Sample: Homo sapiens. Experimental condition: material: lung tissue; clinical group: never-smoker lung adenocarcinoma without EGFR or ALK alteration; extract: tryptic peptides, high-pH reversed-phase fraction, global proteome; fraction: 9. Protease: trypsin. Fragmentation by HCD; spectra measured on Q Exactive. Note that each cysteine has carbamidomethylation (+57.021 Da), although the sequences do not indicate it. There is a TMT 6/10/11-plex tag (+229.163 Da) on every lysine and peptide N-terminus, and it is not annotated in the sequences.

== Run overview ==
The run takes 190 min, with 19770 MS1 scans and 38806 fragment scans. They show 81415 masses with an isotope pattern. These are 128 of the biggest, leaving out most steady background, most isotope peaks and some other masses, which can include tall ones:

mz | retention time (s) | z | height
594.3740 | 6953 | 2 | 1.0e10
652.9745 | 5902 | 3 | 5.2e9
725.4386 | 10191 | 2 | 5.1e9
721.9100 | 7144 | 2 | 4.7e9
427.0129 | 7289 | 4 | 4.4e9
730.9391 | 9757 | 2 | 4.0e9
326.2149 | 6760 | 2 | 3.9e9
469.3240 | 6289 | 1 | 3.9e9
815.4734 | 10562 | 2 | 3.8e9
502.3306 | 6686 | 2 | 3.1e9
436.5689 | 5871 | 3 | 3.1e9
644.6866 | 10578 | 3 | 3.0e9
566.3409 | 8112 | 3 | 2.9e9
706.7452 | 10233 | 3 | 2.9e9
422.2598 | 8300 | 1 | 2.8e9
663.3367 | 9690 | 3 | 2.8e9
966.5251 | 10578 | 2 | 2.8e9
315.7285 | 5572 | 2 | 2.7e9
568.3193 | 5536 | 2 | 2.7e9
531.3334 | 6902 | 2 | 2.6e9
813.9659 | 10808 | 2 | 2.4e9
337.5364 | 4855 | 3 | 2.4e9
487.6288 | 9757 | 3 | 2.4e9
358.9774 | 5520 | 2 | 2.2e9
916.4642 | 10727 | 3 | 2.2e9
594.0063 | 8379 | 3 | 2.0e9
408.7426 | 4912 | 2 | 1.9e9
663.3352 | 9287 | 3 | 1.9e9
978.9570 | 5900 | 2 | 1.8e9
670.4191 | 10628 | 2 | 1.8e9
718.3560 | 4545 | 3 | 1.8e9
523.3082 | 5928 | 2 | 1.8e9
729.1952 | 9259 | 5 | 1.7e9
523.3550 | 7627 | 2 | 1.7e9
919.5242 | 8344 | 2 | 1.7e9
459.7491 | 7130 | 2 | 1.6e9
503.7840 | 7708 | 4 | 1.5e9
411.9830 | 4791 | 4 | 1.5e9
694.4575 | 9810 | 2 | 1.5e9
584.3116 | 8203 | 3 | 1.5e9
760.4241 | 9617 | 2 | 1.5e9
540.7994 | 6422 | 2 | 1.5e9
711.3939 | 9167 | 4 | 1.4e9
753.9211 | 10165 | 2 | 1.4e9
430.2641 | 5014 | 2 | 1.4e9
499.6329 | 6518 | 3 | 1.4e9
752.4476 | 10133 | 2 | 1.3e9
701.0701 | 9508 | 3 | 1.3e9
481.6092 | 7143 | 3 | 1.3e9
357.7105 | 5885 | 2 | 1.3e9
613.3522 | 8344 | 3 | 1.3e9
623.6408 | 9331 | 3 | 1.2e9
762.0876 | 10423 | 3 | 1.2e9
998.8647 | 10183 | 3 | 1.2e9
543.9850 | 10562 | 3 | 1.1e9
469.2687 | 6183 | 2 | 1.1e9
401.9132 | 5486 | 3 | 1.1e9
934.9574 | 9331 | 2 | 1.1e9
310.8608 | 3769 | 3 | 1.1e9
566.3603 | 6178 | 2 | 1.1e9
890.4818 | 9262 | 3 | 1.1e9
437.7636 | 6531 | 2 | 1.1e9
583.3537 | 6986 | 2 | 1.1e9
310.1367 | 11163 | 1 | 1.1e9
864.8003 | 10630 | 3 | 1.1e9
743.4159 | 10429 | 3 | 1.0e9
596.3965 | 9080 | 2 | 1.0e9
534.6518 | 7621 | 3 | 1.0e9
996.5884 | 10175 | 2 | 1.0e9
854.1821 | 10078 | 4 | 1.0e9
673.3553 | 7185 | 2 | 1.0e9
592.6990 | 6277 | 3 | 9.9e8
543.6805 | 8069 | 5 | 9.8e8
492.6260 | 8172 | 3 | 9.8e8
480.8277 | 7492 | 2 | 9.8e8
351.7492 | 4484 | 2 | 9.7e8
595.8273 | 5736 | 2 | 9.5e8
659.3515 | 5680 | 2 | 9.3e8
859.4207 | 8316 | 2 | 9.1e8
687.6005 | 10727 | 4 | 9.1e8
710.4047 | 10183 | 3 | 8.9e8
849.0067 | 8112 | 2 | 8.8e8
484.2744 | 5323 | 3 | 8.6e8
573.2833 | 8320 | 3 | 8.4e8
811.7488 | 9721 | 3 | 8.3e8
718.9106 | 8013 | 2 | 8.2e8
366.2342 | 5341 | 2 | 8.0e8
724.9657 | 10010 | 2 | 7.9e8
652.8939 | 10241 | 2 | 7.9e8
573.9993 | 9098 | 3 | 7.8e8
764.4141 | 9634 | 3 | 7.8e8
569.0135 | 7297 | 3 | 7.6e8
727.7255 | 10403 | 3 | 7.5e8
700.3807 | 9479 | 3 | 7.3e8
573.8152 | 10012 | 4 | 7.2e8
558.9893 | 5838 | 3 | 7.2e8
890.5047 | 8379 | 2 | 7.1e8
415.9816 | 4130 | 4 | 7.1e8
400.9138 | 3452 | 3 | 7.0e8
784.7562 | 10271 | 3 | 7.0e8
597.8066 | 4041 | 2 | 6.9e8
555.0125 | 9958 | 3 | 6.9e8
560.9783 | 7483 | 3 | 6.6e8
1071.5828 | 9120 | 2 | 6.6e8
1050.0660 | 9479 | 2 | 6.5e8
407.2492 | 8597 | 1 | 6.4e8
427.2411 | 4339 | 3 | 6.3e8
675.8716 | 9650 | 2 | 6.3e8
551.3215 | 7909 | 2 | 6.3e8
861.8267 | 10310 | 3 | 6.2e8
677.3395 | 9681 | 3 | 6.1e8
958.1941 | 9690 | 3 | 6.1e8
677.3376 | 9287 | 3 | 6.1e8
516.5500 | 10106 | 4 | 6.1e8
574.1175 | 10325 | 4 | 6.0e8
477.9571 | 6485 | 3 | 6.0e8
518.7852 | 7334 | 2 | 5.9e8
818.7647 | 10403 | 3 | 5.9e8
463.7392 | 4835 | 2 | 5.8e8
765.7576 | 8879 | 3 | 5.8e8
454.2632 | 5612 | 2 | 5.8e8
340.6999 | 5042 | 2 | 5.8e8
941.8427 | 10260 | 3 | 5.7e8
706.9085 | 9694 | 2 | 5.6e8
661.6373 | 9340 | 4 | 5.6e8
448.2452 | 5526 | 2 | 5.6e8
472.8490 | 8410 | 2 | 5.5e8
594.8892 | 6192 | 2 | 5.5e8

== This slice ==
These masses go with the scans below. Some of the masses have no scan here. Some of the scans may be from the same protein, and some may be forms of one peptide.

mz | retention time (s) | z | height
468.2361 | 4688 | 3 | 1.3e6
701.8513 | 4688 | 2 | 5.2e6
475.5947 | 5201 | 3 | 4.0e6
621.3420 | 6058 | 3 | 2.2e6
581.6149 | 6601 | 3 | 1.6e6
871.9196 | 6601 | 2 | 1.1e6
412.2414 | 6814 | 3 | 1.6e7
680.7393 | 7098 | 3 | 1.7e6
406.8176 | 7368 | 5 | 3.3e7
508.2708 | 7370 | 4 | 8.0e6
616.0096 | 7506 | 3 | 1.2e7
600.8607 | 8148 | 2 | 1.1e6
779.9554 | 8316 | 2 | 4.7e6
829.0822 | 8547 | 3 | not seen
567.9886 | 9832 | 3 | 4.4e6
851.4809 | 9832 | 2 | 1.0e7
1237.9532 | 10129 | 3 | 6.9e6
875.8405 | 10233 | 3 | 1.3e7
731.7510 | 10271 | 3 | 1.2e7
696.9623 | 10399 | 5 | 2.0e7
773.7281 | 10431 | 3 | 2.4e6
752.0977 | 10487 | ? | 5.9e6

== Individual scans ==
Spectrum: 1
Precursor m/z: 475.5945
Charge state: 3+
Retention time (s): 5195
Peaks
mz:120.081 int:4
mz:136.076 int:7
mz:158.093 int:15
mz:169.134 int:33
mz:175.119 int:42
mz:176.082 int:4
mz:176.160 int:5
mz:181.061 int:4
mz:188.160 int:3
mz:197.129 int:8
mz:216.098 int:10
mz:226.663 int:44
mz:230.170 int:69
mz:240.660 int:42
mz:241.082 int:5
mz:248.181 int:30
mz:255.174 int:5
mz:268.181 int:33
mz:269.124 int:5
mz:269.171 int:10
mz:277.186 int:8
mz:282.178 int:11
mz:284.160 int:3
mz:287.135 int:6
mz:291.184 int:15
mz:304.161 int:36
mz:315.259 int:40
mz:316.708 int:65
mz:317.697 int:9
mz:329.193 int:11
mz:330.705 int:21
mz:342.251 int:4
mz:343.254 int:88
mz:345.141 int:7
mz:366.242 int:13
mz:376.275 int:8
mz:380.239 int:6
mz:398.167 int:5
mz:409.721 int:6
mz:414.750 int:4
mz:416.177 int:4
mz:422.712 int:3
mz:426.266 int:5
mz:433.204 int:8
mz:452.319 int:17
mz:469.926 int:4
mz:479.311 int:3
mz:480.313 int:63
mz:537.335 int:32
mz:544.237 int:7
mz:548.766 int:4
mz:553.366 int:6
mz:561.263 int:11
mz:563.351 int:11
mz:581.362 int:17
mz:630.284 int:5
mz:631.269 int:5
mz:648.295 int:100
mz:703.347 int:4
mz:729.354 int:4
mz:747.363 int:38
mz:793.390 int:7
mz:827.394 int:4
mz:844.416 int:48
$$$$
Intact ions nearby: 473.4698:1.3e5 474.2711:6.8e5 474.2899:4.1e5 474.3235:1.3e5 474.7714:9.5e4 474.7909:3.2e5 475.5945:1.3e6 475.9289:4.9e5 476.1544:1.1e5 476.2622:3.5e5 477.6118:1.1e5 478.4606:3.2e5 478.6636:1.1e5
Best match: IHTPVSQEER (confidence 99%)
Fragment assignments:
mz,ion
158.093,y(1)-17
169.134,int. PV-28
175.119,y(1)
197.129,int. PV
216.098,int. SQ
230.170,whole tag
240.660,b(2)^2
282.178,b(3)-18^2
284.160,int. PVS
287.135,y(2)-17
291.184,b(3)^2
304.161,y(2)
315.259,a(1)
330.705,b(4)-18^2
343.254,b(1)
345.141,int. SQE
380.239,b(5)-18^2
416.177,y(3)-17
422.712,y(7)^2
433.204,y(3)
452.319,a(2)
480.313,b(2)
544.237,y(4)-17
553.366,a(3)
561.263,y(4)
563.351,b(3)-18
581.362,b(3)
630.284,y(5)-18
631.269,y(5)-17
648.295,y(5)
729.354,y(6)-18
747.363,y(6)
827.394,y(7)-17
844.416,y(7)

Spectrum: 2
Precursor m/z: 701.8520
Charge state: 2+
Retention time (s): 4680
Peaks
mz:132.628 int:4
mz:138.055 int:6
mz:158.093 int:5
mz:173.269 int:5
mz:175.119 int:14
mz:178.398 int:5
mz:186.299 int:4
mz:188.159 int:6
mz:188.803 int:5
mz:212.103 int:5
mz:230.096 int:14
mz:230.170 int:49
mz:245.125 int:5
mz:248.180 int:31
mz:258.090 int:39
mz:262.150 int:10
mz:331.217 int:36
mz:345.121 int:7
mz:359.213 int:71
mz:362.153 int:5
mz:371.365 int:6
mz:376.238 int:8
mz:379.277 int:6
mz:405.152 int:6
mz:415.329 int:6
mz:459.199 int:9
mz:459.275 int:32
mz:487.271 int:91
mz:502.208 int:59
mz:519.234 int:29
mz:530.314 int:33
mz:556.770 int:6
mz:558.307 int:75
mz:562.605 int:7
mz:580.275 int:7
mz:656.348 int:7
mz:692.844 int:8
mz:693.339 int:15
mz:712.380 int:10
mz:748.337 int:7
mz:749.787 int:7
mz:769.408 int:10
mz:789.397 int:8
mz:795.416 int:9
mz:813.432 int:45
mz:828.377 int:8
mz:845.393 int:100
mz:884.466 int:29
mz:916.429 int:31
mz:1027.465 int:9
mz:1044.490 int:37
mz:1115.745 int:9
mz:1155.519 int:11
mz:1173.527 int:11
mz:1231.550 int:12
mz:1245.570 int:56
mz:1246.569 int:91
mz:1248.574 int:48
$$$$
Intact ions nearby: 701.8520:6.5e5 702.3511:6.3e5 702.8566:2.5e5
Best match: EQAPGTAPCSR (confidence 99%)
Fragment assignments:
mz,ion
158.093,y(1)-17
175.119,y(1)
230.096,int. PC-28
230.170,whole tag
245.125,y(2)-17
258.090,int. PC
262.150,y(2)
331.217,a(1)
345.121,int. PCS
359.213,b(1)
405.152,y(3)-17
459.275,a(2)
487.271,b(2)
502.208,y(4)-17
519.234,y(4)
530.314,a(3)
558.307,b(3)
692.844,p-18^2
693.339,p-17^2
712.380,b(5)
748.337,y(7)
795.416,b(6)-18
813.432,b(6)
845.393,y(8)
884.466,b(7)
916.429,y(9)
1027.465,y(10)-17
1044.490,y(10)

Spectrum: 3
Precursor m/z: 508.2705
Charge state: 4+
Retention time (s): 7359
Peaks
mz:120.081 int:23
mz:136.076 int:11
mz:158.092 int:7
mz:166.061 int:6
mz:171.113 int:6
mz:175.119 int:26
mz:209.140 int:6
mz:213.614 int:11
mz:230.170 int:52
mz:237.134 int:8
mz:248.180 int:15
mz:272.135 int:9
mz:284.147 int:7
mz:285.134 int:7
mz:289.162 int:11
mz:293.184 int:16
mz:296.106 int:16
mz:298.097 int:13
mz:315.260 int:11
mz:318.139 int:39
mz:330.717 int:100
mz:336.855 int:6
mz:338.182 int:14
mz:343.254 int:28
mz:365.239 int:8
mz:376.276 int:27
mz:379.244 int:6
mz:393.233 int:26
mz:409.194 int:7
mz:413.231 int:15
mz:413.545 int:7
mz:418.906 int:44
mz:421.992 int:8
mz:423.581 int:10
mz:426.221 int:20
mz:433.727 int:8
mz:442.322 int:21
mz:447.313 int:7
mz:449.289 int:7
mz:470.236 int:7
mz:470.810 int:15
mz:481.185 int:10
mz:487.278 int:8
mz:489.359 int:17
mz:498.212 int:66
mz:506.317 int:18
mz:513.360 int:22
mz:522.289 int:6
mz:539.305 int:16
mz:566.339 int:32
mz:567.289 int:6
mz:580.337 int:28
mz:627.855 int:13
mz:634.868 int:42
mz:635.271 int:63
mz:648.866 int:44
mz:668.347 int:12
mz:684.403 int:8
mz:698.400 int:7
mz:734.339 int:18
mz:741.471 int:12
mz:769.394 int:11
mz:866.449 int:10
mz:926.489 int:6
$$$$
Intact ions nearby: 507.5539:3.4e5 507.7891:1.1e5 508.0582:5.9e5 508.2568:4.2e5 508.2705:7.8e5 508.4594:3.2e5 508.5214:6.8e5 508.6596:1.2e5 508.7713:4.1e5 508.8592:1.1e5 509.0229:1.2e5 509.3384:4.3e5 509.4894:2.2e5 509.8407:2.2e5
Best match: IVALDRDFHVHCYR (confidence 99%)
Fragment assignments:
mz,ion
120.081,imm F
136.076,imm Y
158.092,y(1)-17
175.119,y(1)
230.170,whole tag
315.260,a(1)
318.139,y(4)^2
338.182,y(2)
343.254,b(1)
442.322,b(2)
449.289,b(6)^2
481.185,y(3)-17
498.212,y(3)
513.360,b(3)
580.337,b(8)^2
635.271,y(4)
648.866,b(9)^2
698.400,b(10)^2
734.339,y(5)
741.471,b(5)

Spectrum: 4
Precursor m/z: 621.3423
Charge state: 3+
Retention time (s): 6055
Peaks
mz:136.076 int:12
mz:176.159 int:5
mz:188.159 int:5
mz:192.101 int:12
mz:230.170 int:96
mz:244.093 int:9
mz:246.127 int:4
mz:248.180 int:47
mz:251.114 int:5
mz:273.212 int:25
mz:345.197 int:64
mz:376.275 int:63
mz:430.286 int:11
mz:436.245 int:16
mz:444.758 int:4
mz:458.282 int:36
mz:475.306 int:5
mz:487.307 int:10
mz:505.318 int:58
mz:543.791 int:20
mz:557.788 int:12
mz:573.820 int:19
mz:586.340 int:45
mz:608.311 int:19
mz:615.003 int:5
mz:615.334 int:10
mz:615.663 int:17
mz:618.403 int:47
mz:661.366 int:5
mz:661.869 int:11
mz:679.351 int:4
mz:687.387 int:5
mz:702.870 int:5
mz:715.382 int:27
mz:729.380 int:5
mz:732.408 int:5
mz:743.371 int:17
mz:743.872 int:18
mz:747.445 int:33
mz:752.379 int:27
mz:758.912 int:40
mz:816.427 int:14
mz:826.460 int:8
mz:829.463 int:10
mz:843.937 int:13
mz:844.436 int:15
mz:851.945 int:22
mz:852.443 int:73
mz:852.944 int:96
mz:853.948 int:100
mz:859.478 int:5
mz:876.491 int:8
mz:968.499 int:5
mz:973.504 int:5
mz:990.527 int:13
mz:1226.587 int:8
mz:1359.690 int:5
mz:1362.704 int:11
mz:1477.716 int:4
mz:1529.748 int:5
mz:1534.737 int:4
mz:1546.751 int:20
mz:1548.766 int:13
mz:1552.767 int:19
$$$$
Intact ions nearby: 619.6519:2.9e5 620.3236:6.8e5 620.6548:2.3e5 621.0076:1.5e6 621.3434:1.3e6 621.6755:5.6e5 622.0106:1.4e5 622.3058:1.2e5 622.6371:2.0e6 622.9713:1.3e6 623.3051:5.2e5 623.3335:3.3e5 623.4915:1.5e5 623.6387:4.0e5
Best match: DIQERNEEIEK selected as M+1 (confidence 99%)
Fragment assignments:
mz,ion
230.170,whole tag
244.093,int. NE
345.197,b(1)
376.275,y(1)
430.286,a(2)
436.245,b(5)^2
458.282,b(2)
487.307,y(2)-18
505.318,y(2)
557.788,b(7)^2
573.820,y(7)^2
586.340,b(3)
615.003,p-18^3
615.334,p-17^3
615.663,p-17^3 13C
618.403,y(3)
687.387,a(4)
715.382,b(4)
743.371,b(10)^2
743.872,b(10)^2 13C
747.445,y(4)
758.912,y(10)^2
876.491,y(5)
968.499,b(6)-17
973.504,y(6)-17
990.527,y(6)
1226.587,b(8)-17

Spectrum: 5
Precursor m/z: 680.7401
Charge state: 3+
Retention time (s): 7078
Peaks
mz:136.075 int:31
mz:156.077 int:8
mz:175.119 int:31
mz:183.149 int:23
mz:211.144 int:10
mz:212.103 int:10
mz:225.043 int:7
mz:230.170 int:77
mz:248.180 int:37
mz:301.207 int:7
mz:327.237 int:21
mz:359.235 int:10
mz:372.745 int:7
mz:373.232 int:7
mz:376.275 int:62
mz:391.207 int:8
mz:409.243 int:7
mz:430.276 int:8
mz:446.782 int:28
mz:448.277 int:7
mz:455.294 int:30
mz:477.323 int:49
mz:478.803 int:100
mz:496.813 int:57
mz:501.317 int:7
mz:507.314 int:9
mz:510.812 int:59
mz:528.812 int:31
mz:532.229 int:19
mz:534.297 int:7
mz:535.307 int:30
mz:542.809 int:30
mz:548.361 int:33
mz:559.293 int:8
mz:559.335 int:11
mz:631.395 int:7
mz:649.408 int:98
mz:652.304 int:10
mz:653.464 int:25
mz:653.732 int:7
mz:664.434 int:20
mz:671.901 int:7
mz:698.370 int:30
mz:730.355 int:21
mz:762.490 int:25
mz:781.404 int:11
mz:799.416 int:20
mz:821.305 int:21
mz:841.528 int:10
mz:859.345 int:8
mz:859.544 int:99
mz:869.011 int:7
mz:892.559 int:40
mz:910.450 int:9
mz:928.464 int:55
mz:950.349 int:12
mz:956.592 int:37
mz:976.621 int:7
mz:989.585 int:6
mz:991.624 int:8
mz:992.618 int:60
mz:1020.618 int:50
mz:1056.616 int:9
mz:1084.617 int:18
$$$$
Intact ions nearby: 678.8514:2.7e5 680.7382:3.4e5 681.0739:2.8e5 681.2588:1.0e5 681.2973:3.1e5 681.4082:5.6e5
Best match: RM(+15.99)VIPNQPPLTATK (confidence 99%)
Fragment assignments:
mz,ion
230.170,whole tag
372.745,y(5)-18^2
373.232,b(4)^2
376.275,y(1)
409.243,int. PPLT
430.276,y(6)^2
477.323,y(2)
478.803,y(7)^2
534.297,b(7)-17^2
542.809,b(7)^2
548.361,y(3)
631.395,y(4)-18
649.408,y(4)
762.490,y(5)
841.528,y(6)-18
859.544,y(6)
892.559,b(6)-64
956.592,y(7)
1020.618,b(7)-64
1056.616,a(7)
1084.617,b(7)

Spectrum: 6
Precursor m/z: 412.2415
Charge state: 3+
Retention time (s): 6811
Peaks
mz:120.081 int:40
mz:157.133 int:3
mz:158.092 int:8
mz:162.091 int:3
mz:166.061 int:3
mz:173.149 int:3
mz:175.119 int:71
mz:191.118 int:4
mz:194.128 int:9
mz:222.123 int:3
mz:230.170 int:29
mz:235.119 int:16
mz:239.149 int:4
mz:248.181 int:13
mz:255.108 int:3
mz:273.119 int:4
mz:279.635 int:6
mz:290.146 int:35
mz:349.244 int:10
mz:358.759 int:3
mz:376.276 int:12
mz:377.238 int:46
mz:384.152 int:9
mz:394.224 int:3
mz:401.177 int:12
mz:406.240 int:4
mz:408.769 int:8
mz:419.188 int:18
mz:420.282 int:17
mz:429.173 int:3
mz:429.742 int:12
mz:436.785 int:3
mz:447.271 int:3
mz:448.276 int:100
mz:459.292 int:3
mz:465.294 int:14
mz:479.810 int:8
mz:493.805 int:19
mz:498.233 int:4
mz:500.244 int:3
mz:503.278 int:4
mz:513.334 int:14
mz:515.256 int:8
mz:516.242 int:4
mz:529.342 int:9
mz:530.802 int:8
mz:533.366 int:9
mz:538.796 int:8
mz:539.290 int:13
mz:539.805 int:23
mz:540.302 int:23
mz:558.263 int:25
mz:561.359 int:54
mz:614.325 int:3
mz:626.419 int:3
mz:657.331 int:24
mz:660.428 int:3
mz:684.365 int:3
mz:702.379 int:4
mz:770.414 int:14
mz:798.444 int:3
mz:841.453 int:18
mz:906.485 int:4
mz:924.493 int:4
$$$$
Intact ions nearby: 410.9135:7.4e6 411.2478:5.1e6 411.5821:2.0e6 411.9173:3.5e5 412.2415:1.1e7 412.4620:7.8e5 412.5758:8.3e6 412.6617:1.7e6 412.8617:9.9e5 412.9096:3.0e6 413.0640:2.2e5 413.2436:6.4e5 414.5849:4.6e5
Best match: FALVREDR (confidence 99%)
Fragment assignments:
mz,ion
120.081,imm F
158.092,y(1)-17
175.119,y(1)
230.170,whole tag
273.119,y(2)-17
279.635,y(4)-17^2
290.146,y(2)
349.244,a(1)
377.238,b(1)
394.224,y(6)^2
401.177,y(3)-18
406.240,p-18^3
408.769,b(5)^2
419.188,y(3)
420.282,a(2)
429.742,y(7)^2
448.276,b(2)
500.244,int. VRED
530.802,b(7)^2
533.366,a(3)
558.263,y(4)-17
561.359,b(3)
657.331,y(5)-17
660.428,b(4)
770.414,y(6)-17
841.453,y(7)-17

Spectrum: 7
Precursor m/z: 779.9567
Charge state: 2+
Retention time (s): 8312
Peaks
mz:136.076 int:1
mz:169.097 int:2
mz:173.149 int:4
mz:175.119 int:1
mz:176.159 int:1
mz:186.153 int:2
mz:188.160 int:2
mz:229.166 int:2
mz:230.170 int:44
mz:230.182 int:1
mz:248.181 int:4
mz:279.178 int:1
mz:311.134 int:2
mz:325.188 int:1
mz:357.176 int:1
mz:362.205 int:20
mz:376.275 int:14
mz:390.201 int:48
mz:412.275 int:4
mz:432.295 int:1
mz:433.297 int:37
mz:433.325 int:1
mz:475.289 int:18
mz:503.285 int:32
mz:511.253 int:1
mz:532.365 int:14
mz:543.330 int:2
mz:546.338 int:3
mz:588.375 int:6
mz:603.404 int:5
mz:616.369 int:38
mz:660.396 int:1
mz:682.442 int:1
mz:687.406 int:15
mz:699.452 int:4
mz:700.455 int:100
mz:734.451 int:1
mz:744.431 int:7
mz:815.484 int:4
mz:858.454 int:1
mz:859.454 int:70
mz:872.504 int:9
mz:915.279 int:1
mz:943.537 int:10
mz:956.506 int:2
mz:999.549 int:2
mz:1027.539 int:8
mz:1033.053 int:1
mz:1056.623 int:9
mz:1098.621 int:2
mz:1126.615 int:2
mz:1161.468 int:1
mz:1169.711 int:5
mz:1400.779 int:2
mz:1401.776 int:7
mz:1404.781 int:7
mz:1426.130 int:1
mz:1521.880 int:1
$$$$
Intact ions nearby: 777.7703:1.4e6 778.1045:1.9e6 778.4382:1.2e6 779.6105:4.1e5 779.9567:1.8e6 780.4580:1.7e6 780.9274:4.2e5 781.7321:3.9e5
Best match: CILAGDPAVGK (confidence 99%)
Fragment assignments:
mz,ion
169.097,int. PA
230.170,whole tag
325.188,int. PAVG
357.176,int. LAGD
362.205,a(1)
376.275,y(1)
390.201,b(1)
433.297,y(2)
475.289,a(2)
503.285,b(2)
532.365,y(3)
588.375,a(3)
603.404,y(4)
616.369,b(3)
687.406,b(4)
700.455,y(5)
744.431,b(5)
815.484,y(6)
859.454,b(6)
872.504,y(7)
943.537,y(8)
956.506,b(7)
999.549,a(8)
1027.539,b(8)
1056.623,y(9)
1098.621,a(9)
1126.615,b(9)
1169.711,y(10)

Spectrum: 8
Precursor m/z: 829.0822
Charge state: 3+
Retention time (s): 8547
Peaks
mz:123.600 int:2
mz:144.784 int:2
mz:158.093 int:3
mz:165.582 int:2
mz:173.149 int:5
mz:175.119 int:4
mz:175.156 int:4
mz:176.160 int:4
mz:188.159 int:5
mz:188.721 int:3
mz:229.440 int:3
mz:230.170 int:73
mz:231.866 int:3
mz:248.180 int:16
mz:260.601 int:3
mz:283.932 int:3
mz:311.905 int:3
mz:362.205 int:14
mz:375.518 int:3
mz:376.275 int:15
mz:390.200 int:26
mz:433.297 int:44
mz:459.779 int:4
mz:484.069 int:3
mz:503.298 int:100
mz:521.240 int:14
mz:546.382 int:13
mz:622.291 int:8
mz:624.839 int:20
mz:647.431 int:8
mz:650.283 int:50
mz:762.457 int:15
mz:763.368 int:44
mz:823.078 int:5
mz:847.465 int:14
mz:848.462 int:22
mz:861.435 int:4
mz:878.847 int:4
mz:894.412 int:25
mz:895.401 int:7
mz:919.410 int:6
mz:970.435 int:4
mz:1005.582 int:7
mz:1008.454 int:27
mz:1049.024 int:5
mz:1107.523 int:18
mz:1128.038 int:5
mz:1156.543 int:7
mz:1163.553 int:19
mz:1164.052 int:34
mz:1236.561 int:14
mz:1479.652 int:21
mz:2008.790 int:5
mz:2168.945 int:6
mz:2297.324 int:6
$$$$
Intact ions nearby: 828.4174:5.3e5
Best match: CMEIMNVEAGDSRDTIGK selected as M+1 (confidence 99%)
Fragment assignments:
mz,ion
230.170,whole tag
362.205,a(1)
376.275,y(1)
390.200,b(1)
433.297,y(2)
459.779,y(6)^2
503.298,y(7)^2
521.240,b(2)
546.382,y(3)
622.291,a(3)
624.839,y(10)^2
647.431,y(4)
650.283,b(3)
762.457,y(5)
763.368,b(4)
823.078,p-17^3
861.435,y(14)^2
894.412,b(5)
919.410,b(14)^2
1005.582,y(7)
1008.454,b(6)
1107.523,b(7)
1236.561,b(8)
1479.652,b(11)

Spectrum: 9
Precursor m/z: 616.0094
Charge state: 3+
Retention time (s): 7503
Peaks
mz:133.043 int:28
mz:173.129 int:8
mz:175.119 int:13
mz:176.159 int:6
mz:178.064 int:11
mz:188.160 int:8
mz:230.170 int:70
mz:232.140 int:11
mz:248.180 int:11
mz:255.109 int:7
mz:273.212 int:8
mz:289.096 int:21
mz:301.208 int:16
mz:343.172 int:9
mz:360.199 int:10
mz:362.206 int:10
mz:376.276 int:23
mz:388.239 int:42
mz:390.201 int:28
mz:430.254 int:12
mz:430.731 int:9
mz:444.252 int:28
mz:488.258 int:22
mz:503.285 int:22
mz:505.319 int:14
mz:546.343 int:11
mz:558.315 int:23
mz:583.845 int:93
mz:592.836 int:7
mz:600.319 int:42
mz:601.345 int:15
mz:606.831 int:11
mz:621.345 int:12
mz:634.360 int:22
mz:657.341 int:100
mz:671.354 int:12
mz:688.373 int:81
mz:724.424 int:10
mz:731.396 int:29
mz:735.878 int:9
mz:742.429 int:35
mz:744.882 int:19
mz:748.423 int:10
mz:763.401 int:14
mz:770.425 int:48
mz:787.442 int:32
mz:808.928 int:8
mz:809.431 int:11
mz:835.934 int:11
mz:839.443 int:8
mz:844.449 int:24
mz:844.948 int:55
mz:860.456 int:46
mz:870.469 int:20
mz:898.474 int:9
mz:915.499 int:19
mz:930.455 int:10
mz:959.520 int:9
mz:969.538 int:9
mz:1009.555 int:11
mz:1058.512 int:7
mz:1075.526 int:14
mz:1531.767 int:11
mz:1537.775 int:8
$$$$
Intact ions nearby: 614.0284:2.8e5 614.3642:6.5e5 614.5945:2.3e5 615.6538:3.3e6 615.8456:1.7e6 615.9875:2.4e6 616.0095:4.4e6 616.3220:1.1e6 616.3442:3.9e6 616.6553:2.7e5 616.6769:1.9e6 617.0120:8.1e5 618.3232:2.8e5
Best match: CLLDRVPEEEK (confidence 99%)
Fragment assignments:
mz,ion
133.043,imm C(cam)
230.170,whole tag
362.206,a(1)
376.276,y(1)
390.201,b(1)
430.731,y(5)^2
444.252,b(5)^2
503.285,b(2)
505.319,y(2)
558.315,y(7)^2
606.831,b(8)^2
634.360,y(3)
671.354,b(9)^2
731.396,b(4)
735.878,b(10)^2
763.401,y(4)
860.456,y(5)
870.469,b(5)-17
959.520,y(6)
969.538,b(6)-17
Probable second peptide in the scan: ASPDGLCQVSLQQGR [z=3] - y(1) 175.119, y(2) 232.140, y(3) 360.199, b(2) 388.239, y(4) 488.258, b(4) 600.319, y(5) 601.345, b(5) 657.341, y(6) 688.373, b(6) 770.425, y(7) 787.442, y(8) 915.499, b(7) 930.455, b(8) 1058.512, y(9) 1075.526

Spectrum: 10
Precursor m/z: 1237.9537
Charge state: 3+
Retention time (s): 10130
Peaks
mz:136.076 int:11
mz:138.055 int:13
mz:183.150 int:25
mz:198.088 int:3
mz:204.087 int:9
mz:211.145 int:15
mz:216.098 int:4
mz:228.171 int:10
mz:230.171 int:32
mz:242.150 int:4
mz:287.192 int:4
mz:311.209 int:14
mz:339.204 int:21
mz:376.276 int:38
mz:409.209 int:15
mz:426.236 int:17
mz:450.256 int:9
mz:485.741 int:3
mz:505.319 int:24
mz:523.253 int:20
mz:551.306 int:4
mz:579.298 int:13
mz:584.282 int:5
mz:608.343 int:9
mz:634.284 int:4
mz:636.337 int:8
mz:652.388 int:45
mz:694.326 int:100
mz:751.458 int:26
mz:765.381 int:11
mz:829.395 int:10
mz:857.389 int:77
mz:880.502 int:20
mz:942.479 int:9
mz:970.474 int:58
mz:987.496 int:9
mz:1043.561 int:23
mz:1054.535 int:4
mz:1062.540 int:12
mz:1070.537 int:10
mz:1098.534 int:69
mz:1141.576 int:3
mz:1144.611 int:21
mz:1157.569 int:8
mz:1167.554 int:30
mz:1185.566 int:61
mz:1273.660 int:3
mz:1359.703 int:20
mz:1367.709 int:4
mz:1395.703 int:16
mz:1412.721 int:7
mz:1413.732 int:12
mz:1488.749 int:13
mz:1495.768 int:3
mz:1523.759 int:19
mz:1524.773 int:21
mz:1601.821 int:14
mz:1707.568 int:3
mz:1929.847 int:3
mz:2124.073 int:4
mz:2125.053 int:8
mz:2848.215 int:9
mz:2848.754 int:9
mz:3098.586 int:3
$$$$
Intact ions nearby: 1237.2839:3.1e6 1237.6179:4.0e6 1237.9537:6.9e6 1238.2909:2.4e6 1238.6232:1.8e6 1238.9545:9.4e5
Best match: GYEDYLQSPLQPLM(+15.99)DNLESQTYEVFEK selected as M+1 (confidence 75%); or GYEDYLQSPLQP(+15.99)LMDNLESQTYEVFEK selected as M+1 (confidence 10%)
The doubt is over which residue is modified.
Fragment assignments (best match):
mz,ion
136.076,imm Y
183.150,int. PL-28
198.088,int. QS-18
211.145,int. PL
216.098,int. QS
230.171,whole tag
242.150,int. LQ
287.192,b(1)
339.204,int. PLQ
376.276,y(1)
426.236,int. LQSP
450.256,b(2)
505.319,y(2)
551.306,a(3)
579.298,b(3)
652.388,y(3)
694.326,b(4)
751.458,y(4)
829.395,a(5)
857.389,b(5)
880.502,y(5)
942.479,a(6)
970.474,b(6)
1043.561,y(6)
1070.537,a(7)
1098.534,b(7)
1144.611,y(7)
1157.569,a(8)
1167.554,b(8)-18
1185.566,b(8)
1359.703,y(9)
1367.709,a(10)
1395.703,b(10)
1488.749,y(10)
1495.768,a(11)
1523.759,b(11)
1524.773,b(11) 13C
1601.821,y(11)
2124.073,y(16)-64

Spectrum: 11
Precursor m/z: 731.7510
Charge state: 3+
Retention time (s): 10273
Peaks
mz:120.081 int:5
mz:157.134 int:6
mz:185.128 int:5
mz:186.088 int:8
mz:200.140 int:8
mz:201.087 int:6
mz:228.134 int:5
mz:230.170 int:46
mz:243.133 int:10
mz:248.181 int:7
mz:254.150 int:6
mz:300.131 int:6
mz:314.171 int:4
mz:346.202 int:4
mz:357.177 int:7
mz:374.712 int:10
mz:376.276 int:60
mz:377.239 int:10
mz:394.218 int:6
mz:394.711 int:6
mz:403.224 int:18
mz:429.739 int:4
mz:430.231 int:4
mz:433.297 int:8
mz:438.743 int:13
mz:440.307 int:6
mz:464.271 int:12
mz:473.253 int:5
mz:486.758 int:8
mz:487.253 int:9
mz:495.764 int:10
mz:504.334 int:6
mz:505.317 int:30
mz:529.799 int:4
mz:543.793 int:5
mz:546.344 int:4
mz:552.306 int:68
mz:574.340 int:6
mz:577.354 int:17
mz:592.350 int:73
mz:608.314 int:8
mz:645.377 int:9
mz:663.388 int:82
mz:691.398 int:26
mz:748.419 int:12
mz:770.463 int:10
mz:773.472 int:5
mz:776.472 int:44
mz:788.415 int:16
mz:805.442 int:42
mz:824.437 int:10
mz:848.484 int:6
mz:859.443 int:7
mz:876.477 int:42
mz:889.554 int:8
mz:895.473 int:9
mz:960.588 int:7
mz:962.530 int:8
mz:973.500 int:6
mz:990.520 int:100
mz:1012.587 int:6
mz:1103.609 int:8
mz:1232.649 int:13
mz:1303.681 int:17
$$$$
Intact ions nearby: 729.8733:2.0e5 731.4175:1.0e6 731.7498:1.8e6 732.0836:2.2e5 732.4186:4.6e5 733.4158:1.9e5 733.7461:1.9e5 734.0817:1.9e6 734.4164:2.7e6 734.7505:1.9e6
Best match: FSLNGGANIEAIIASEK selected as M+1 (confidence 99%)
Fragment assignments:
mz,ion
120.081,imm F
157.134,int. AI-28
185.128,int. AI
186.088,int. AN
200.140,int. LN-28
201.087,int. EA
228.134,int. LN
230.170,whole tag
243.133,int. IE
300.131,int. NGGA
314.171,int. IEA
357.177,int. NIE
376.276,y(1)
377.239,b(1)
464.271,b(2)
505.317,y(2)
574.340,y(3)-18
577.354,b(3)
592.350,y(3)
645.377,y(4)-18
663.388,y(4)
691.398,b(4)
748.419,b(5)
776.472,y(5)
788.415,b(6)-17
805.442,b(6)
848.484,a(7)
859.443,b(7)-17
876.477,b(7)
889.554,y(6)
960.588,y(7)
962.530,a(8)
973.500,b(8)-17
990.520,b(8)
1103.609,b(9)
1232.649,b(10)
1303.681,b(11)

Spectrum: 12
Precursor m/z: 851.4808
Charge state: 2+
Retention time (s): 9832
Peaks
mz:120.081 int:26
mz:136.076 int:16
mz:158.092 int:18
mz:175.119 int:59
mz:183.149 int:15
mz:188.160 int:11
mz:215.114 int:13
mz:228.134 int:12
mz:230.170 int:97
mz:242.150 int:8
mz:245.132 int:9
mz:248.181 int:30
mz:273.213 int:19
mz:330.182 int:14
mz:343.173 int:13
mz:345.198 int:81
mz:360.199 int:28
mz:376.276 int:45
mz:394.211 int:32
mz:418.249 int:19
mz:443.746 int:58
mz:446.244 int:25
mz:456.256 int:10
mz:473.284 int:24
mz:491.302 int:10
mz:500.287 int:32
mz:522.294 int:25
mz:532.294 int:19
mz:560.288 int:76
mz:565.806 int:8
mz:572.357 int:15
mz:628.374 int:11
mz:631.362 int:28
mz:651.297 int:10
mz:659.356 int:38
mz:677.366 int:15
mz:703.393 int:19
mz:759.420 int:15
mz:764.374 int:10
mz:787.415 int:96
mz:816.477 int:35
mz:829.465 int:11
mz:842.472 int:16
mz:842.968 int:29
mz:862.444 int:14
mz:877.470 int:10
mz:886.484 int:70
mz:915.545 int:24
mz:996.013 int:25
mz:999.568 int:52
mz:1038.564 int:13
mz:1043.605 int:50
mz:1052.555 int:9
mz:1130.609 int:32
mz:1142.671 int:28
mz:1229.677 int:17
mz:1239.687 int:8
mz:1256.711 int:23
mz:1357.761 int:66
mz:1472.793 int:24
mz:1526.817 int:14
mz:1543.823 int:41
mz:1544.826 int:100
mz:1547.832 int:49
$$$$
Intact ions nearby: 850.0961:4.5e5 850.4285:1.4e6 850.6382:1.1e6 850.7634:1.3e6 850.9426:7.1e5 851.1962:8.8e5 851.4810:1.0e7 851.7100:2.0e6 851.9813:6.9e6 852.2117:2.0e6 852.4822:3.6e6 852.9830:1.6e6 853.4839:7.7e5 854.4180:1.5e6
Best match: DTNVQVLMVLGAGR (confidence 99%)
Fragment assignments:
mz,ion
158.092,y(1)-17
175.119,y(1)
215.114,y(2)-17
228.134,int. VQ
230.170,whole tag
242.150,int. LGA
245.132,int. LM
343.173,y(4)-17
345.198,b(1)
360.199,y(4)
418.249,a(2)
446.244,b(2)
456.256,y(5)-17
473.284,y(5)
532.294,a(3)
560.288,b(3)
572.357,y(6)
631.362,a(4)
659.356,b(4)
703.393,y(7)
759.420,a(5)
787.415,b(5)
816.477,y(8)
842.472,p-18^2
842.968,p-17^2
886.484,b(6)
915.545,y(9)
999.568,b(7)
1043.605,y(10)
1130.609,b(8)
1142.671,y(11)
1229.677,b(9)
1239.687,y(12)-17
1256.711,y(12)
1357.761,y(13)

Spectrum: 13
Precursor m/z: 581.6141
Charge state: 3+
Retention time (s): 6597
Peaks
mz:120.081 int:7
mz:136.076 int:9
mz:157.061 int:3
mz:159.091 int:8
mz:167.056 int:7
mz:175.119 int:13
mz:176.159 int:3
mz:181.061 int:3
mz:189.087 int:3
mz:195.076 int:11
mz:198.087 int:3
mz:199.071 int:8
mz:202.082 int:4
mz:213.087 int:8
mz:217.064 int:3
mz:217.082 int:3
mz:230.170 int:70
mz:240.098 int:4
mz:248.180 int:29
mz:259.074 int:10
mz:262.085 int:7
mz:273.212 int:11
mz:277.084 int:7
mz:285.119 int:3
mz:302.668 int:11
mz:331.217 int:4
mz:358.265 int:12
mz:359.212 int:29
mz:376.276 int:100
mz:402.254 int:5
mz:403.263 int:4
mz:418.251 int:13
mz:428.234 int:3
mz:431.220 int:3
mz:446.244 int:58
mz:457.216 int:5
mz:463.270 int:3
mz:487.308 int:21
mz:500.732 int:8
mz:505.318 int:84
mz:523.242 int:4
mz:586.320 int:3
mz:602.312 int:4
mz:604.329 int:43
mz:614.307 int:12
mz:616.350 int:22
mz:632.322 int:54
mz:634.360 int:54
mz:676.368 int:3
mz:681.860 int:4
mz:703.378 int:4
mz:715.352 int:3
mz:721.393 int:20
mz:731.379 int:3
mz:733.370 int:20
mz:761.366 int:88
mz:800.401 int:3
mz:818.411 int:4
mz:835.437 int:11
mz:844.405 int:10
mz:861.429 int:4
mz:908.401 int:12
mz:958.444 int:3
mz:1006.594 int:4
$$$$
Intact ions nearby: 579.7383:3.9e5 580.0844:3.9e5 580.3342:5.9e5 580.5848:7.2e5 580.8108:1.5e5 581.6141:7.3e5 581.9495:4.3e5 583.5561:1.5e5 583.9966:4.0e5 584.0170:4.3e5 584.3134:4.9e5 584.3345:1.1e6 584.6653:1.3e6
Best match: ESWEM(+15.99)NSEEK (confidence 99%)
Fragment assignments:
mz,ion
159.091,imm W
189.087,int. SE-28
199.071,int. SE-18
202.082,int. NS
217.082,int. SE
230.170,whole tag
259.074,int. EM(+15.99)-18
262.085,int. M(+15.99)N
277.084,int. EM(+15.99)
331.217,a(1)
358.265,y(1)-18
359.212,b(1)
376.276,y(1)
418.251,a(2)
428.234,b(2)-18
446.244,b(2)
487.308,y(2)-18
505.318,y(2)
604.329,a(3)
614.307,b(3)-18
616.350,y(3)-18
632.322,b(3)
634.360,y(3)
703.378,y(4)-18
721.393,y(4)
733.370,a(4)
761.366,b(4)
818.411,y(5)-17
835.437,y(5)
844.405,b(5)-64
908.401,b(5)
958.444,b(6)-64

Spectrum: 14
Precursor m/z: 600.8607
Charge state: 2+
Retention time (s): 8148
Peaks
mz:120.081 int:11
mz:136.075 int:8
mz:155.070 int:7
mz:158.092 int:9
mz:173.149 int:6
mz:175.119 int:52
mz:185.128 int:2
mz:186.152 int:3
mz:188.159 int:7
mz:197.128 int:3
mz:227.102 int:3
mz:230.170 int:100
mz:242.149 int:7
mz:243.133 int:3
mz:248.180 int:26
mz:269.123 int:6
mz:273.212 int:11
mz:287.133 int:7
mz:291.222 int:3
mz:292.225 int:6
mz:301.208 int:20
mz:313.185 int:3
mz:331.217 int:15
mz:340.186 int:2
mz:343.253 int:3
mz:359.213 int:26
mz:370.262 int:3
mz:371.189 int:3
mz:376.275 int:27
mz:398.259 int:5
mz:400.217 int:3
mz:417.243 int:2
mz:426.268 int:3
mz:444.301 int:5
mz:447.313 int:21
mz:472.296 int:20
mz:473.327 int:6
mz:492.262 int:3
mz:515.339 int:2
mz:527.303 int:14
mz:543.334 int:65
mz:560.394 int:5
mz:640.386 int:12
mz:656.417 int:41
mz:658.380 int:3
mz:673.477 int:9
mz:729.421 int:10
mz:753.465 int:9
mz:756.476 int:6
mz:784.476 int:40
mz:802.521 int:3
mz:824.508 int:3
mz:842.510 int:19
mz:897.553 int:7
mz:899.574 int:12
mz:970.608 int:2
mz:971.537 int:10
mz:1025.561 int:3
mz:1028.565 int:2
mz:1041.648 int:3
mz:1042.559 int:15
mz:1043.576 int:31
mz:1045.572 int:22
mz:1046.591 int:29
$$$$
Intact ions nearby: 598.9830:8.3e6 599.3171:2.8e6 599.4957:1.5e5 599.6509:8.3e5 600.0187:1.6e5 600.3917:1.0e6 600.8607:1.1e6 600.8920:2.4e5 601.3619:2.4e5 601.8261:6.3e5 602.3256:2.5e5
Best match: ELAIQIER (confidence 99%)
Fragment assignments:
mz,ion
158.092,y(1)-17
175.119,y(1)
185.128,int. LA
230.170,whole tag
242.149,int. IQ
243.133,int. IE
287.133,y(2)-17
313.185,int. AIQ
331.217,a(1)
359.213,b(1)
371.189,int. QIE
400.217,y(3)-17
417.243,y(3)
426.268,int. LAIQ
444.301,a(2)
472.296,b(2)
515.339,a(3)
543.334,b(3)
656.417,b(4)
729.421,y(6)
756.476,a(5)
784.476,b(5)
842.510,y(7)
897.553,b(6)

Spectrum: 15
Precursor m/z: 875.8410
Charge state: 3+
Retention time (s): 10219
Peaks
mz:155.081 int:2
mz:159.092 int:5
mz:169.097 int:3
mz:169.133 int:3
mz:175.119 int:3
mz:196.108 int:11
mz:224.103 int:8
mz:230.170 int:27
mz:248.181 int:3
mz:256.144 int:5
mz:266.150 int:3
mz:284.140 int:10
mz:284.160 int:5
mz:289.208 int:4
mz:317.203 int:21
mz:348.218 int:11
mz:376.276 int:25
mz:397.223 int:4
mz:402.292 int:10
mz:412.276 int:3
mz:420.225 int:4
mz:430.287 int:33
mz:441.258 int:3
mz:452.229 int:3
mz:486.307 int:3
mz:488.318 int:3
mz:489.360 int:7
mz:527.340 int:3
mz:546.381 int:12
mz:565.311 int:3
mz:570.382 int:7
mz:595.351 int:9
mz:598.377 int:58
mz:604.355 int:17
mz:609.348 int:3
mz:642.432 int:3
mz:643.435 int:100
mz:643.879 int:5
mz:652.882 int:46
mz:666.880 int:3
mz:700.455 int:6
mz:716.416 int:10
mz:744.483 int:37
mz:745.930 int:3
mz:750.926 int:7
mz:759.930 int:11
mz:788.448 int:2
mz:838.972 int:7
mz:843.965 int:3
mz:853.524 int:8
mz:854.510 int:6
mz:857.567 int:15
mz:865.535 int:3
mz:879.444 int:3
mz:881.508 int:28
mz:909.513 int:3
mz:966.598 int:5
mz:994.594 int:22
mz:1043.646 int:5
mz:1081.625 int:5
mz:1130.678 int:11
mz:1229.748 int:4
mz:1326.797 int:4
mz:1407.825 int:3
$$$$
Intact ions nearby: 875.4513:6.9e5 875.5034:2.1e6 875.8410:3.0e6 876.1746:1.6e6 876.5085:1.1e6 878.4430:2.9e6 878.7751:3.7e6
Best match: SLPAPWLSM(+15.99)APVSWITPGLK (confidence 90%)
Fragment assignments:
mz,ion
155.081,int. PG
159.092,imm W
169.097,int. PA
230.170,whole tag
256.144,int. PW-28
266.150,int. PAP
284.140,int. PW
284.160,int. PVS
289.208,a(1)
317.203,b(1)
376.276,y(1)
397.223,int. PWL
402.292,a(2)
412.276,b(2)-18
430.287,b(2)
452.229,int. PAPW
489.360,y(2)
527.340,b(3)
546.381,y(3)
565.311,int. PAPWL
570.382,a(4)
598.377,b(4)
643.435,y(4)
744.483,y(5)
857.567,y(6)
881.508,b(6)
966.598,a(7)
994.594,b(7)
1043.646,y(7)
1081.625,b(8)
1130.678,y(8)
1229.748,y(9)
1326.797,y(10)

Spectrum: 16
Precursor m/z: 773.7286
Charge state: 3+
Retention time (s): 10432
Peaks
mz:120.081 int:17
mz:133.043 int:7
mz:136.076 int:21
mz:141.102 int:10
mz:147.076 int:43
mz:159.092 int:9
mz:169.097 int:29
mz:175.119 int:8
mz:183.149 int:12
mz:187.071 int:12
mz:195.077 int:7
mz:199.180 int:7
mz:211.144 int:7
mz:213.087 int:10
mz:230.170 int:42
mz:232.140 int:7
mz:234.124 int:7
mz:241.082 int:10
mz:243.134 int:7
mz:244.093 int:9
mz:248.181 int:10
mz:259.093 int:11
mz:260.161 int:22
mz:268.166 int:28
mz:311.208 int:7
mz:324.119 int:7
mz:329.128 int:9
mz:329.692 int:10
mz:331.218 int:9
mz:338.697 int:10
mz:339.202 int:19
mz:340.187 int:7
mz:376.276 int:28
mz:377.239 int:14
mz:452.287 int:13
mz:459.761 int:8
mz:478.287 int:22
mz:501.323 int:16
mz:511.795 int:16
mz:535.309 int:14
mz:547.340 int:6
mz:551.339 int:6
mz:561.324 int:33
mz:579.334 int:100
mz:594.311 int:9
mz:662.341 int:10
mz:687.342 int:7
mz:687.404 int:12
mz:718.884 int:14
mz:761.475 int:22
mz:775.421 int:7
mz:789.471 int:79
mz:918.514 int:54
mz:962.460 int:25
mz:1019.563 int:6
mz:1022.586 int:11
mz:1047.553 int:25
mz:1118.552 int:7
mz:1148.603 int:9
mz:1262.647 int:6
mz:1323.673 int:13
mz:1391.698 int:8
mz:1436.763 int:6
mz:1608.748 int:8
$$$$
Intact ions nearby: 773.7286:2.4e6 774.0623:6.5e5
Best match: FTTPIEETGGEGCPAVALIQ (confidence 99%)
Fragment assignments:
mz,ion
120.081,imm F
133.043,imm C(cam)
141.102,int. PA-28
147.076,y(1)
169.097,int. PA
183.149,int. PI-28
187.071,int. GE
211.144,int. PI
230.170,whole tag
241.082,int. EE-18
243.134,y(2)-17
244.093,int. GGE
259.093,int. EE
260.161,y(2)
268.166,int. PAV
329.128,int. CPA
339.202,int. PAVA
340.187,int. PIE
377.239,b(1)
452.287,int. PAVAL
478.287,b(2)
551.339,a(3)
561.324,b(3)-18
579.334,b(3)
761.475,a(5)
789.471,b(5)
918.514,b(6)
1019.563,a(7)
1047.553,b(7)
1148.603,b(8)
1262.647,b(10)
1391.698,b(11)
1608.748,b(13)

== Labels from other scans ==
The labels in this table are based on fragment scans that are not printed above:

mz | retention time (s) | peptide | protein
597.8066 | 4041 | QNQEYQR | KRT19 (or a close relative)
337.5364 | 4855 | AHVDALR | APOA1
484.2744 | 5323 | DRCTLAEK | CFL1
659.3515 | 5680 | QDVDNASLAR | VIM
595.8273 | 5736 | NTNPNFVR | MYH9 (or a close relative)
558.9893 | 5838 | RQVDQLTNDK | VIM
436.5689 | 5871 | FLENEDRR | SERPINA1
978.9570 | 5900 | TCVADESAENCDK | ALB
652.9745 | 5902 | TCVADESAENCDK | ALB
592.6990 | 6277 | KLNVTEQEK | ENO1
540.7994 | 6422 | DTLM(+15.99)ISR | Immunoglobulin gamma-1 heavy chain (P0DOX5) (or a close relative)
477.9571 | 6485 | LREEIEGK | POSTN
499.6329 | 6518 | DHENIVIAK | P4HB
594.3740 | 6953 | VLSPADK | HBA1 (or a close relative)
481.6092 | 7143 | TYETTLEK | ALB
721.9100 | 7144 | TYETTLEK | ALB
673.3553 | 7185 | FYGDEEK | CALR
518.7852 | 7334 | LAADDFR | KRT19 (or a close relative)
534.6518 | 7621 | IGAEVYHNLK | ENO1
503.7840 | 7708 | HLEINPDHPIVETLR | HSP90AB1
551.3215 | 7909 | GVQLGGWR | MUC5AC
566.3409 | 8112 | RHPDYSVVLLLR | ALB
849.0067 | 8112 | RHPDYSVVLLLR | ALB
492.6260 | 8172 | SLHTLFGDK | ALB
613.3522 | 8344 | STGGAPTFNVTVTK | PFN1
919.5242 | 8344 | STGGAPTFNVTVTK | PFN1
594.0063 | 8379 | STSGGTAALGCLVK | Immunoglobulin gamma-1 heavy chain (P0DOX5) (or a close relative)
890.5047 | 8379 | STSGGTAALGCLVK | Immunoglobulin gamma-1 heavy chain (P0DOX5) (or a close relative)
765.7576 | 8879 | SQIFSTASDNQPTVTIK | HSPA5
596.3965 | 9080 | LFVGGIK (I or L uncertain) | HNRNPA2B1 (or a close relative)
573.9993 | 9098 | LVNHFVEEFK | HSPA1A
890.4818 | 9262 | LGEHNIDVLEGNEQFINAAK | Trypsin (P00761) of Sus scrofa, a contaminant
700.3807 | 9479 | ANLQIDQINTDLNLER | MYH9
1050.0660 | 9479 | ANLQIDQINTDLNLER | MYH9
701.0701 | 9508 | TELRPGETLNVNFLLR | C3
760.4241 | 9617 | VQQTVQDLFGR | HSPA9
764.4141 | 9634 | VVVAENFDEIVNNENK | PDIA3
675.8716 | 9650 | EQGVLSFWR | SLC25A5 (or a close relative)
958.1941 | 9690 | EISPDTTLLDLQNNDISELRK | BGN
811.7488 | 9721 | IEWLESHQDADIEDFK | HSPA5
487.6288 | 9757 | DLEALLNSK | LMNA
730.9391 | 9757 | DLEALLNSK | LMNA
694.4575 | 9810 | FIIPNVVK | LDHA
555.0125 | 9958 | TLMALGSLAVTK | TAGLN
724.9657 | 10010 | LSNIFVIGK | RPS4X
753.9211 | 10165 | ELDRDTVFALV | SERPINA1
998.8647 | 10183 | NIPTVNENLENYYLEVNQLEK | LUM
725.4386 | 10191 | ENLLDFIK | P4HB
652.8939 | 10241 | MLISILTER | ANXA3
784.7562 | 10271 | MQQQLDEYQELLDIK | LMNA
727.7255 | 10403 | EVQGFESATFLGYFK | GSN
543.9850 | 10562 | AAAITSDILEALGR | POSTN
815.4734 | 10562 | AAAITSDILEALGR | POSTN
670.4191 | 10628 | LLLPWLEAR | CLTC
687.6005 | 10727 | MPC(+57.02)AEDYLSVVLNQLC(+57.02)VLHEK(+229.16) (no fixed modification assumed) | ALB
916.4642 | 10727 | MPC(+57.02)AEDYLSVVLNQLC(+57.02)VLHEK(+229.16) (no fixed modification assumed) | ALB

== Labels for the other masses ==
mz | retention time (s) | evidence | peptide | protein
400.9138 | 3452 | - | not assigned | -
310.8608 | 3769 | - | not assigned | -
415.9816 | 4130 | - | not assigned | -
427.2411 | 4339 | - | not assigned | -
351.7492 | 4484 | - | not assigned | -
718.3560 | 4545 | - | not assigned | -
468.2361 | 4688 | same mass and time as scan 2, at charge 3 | EQAPGTAPCSR | TNFRSF12A
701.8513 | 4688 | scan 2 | EQAPGTAPCSR | TNFRSF12A
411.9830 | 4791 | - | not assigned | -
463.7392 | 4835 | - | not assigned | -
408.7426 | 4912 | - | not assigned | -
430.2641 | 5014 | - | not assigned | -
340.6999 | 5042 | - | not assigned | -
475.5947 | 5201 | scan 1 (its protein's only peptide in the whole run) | IHTPVSQEER | AKAP9 (rests on one peptide)
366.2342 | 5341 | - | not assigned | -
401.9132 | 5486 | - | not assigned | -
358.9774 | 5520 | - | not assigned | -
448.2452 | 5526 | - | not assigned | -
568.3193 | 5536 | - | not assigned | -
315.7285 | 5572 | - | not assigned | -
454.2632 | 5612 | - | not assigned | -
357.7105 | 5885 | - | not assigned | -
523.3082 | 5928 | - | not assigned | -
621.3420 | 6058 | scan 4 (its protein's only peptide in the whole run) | DIQERNEEIEK selected as M+1 | AKAP9 (rests on one peptide)
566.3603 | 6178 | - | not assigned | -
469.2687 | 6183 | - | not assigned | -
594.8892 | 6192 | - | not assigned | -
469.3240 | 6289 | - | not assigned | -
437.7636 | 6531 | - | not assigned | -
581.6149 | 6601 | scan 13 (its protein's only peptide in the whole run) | ESWEM(+15.99)NSEEK | FKBP4 (rests on one peptide)
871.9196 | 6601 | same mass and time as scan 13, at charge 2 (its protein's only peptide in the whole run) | ESWEM(+15.99)NSEEK | FKBP4 (rests on one peptide)
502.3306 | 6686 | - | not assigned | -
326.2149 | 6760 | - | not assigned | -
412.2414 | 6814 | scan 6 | FALVREDR | A1BG
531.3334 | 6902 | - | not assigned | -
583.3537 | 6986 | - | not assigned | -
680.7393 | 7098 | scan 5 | RM(+15.99)VIPNQPPLTATK | LPP
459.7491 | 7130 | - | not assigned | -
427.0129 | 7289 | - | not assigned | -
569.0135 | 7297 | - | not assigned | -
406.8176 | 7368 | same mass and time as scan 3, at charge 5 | IVALDRDFHVHCYR | LPP
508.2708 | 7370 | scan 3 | IVALDRDFHVHCYR | LPP
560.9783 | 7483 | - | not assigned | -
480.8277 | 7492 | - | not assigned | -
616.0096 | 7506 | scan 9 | CLLDRVPEEEK | PRMT5
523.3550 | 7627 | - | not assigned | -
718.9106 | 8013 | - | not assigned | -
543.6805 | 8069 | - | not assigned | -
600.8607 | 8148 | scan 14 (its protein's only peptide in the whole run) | ELAIQIER | DDX59 (rests on one peptide)
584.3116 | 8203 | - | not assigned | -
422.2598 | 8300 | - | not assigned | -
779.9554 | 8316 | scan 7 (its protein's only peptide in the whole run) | CILAGDPAVGK | IFT27 (rests on one peptide)
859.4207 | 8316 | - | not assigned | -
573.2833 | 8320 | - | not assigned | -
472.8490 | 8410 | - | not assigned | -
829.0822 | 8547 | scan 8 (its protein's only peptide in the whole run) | CMEIMNVEAGDSRDTIGK selected as M+1 | C1GALT1 (rests on one peptide)
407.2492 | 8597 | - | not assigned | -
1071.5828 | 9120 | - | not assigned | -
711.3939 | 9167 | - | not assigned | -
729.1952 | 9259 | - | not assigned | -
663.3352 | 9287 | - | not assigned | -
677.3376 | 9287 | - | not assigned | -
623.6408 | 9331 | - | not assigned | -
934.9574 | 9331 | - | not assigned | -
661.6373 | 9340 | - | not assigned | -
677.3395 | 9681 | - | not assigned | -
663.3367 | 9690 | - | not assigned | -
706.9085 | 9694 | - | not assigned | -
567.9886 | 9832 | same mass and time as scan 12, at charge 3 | DTNVQVLMVLGAGR | PRMT5
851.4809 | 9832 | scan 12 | DTNVQVLMVLGAGR | PRMT5
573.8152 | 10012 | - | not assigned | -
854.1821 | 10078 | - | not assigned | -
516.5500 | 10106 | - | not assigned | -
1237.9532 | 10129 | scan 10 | GYEDYLQSPLQPLM(+15.99)DNLESQTYEVFEK selected as M+1 (site uncertain) | PRMT5
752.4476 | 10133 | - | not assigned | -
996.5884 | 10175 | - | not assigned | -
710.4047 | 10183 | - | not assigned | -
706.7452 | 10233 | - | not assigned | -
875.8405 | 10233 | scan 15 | SLPAPWLSM(+15.99)APVSWITPGLK | A1BG
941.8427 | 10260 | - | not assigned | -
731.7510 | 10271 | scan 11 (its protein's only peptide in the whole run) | FSLNGGANIEAIIASEK selected as M+1 | AKAP9 (rests on one peptide)
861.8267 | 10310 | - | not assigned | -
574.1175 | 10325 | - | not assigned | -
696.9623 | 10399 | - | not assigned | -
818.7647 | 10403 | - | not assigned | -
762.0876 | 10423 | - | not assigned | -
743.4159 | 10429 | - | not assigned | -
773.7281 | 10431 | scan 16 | FTTPIEETGGEGCPAVALIQ | TNFRSF12A
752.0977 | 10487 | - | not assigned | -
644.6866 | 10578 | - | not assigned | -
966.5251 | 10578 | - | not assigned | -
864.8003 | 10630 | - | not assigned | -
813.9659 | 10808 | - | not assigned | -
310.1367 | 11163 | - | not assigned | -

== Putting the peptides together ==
- Scans 1, 4 and 11: 3 peptides of A-kinase anchor protein 9 (AKAP9, Q99996). These scans cover residues 793-802, 2138-2148 and 3636-3652 of its 3907 residues.
- Scans 2 and 16: 2 peptides of Tumor necrosis factor receptor superfamily member 12A (TNFRSF12A, Q9NP84). These scans cover residues 28-38 and 110-129 of its 129 residues.
- Scans 3 and 5: 2 peptides of Lipoma-preferred partner (LPP, Q93052). These scans cover residues 163-176 and 555-568 of its 612 residues.
- Scans 6 and 15: 2 peptides of Alpha-1B-glycoprotein (A1BG, P04217). These scans cover residues 115-134 and 334-341 of its 495 residues.
- Scans 9, 10 and 12: 3 peptides of Protein arginine N-methyltransferase 5 (PRMT5, O14744). These scans cover residues 303-329 and 344-368 of its 637 residues.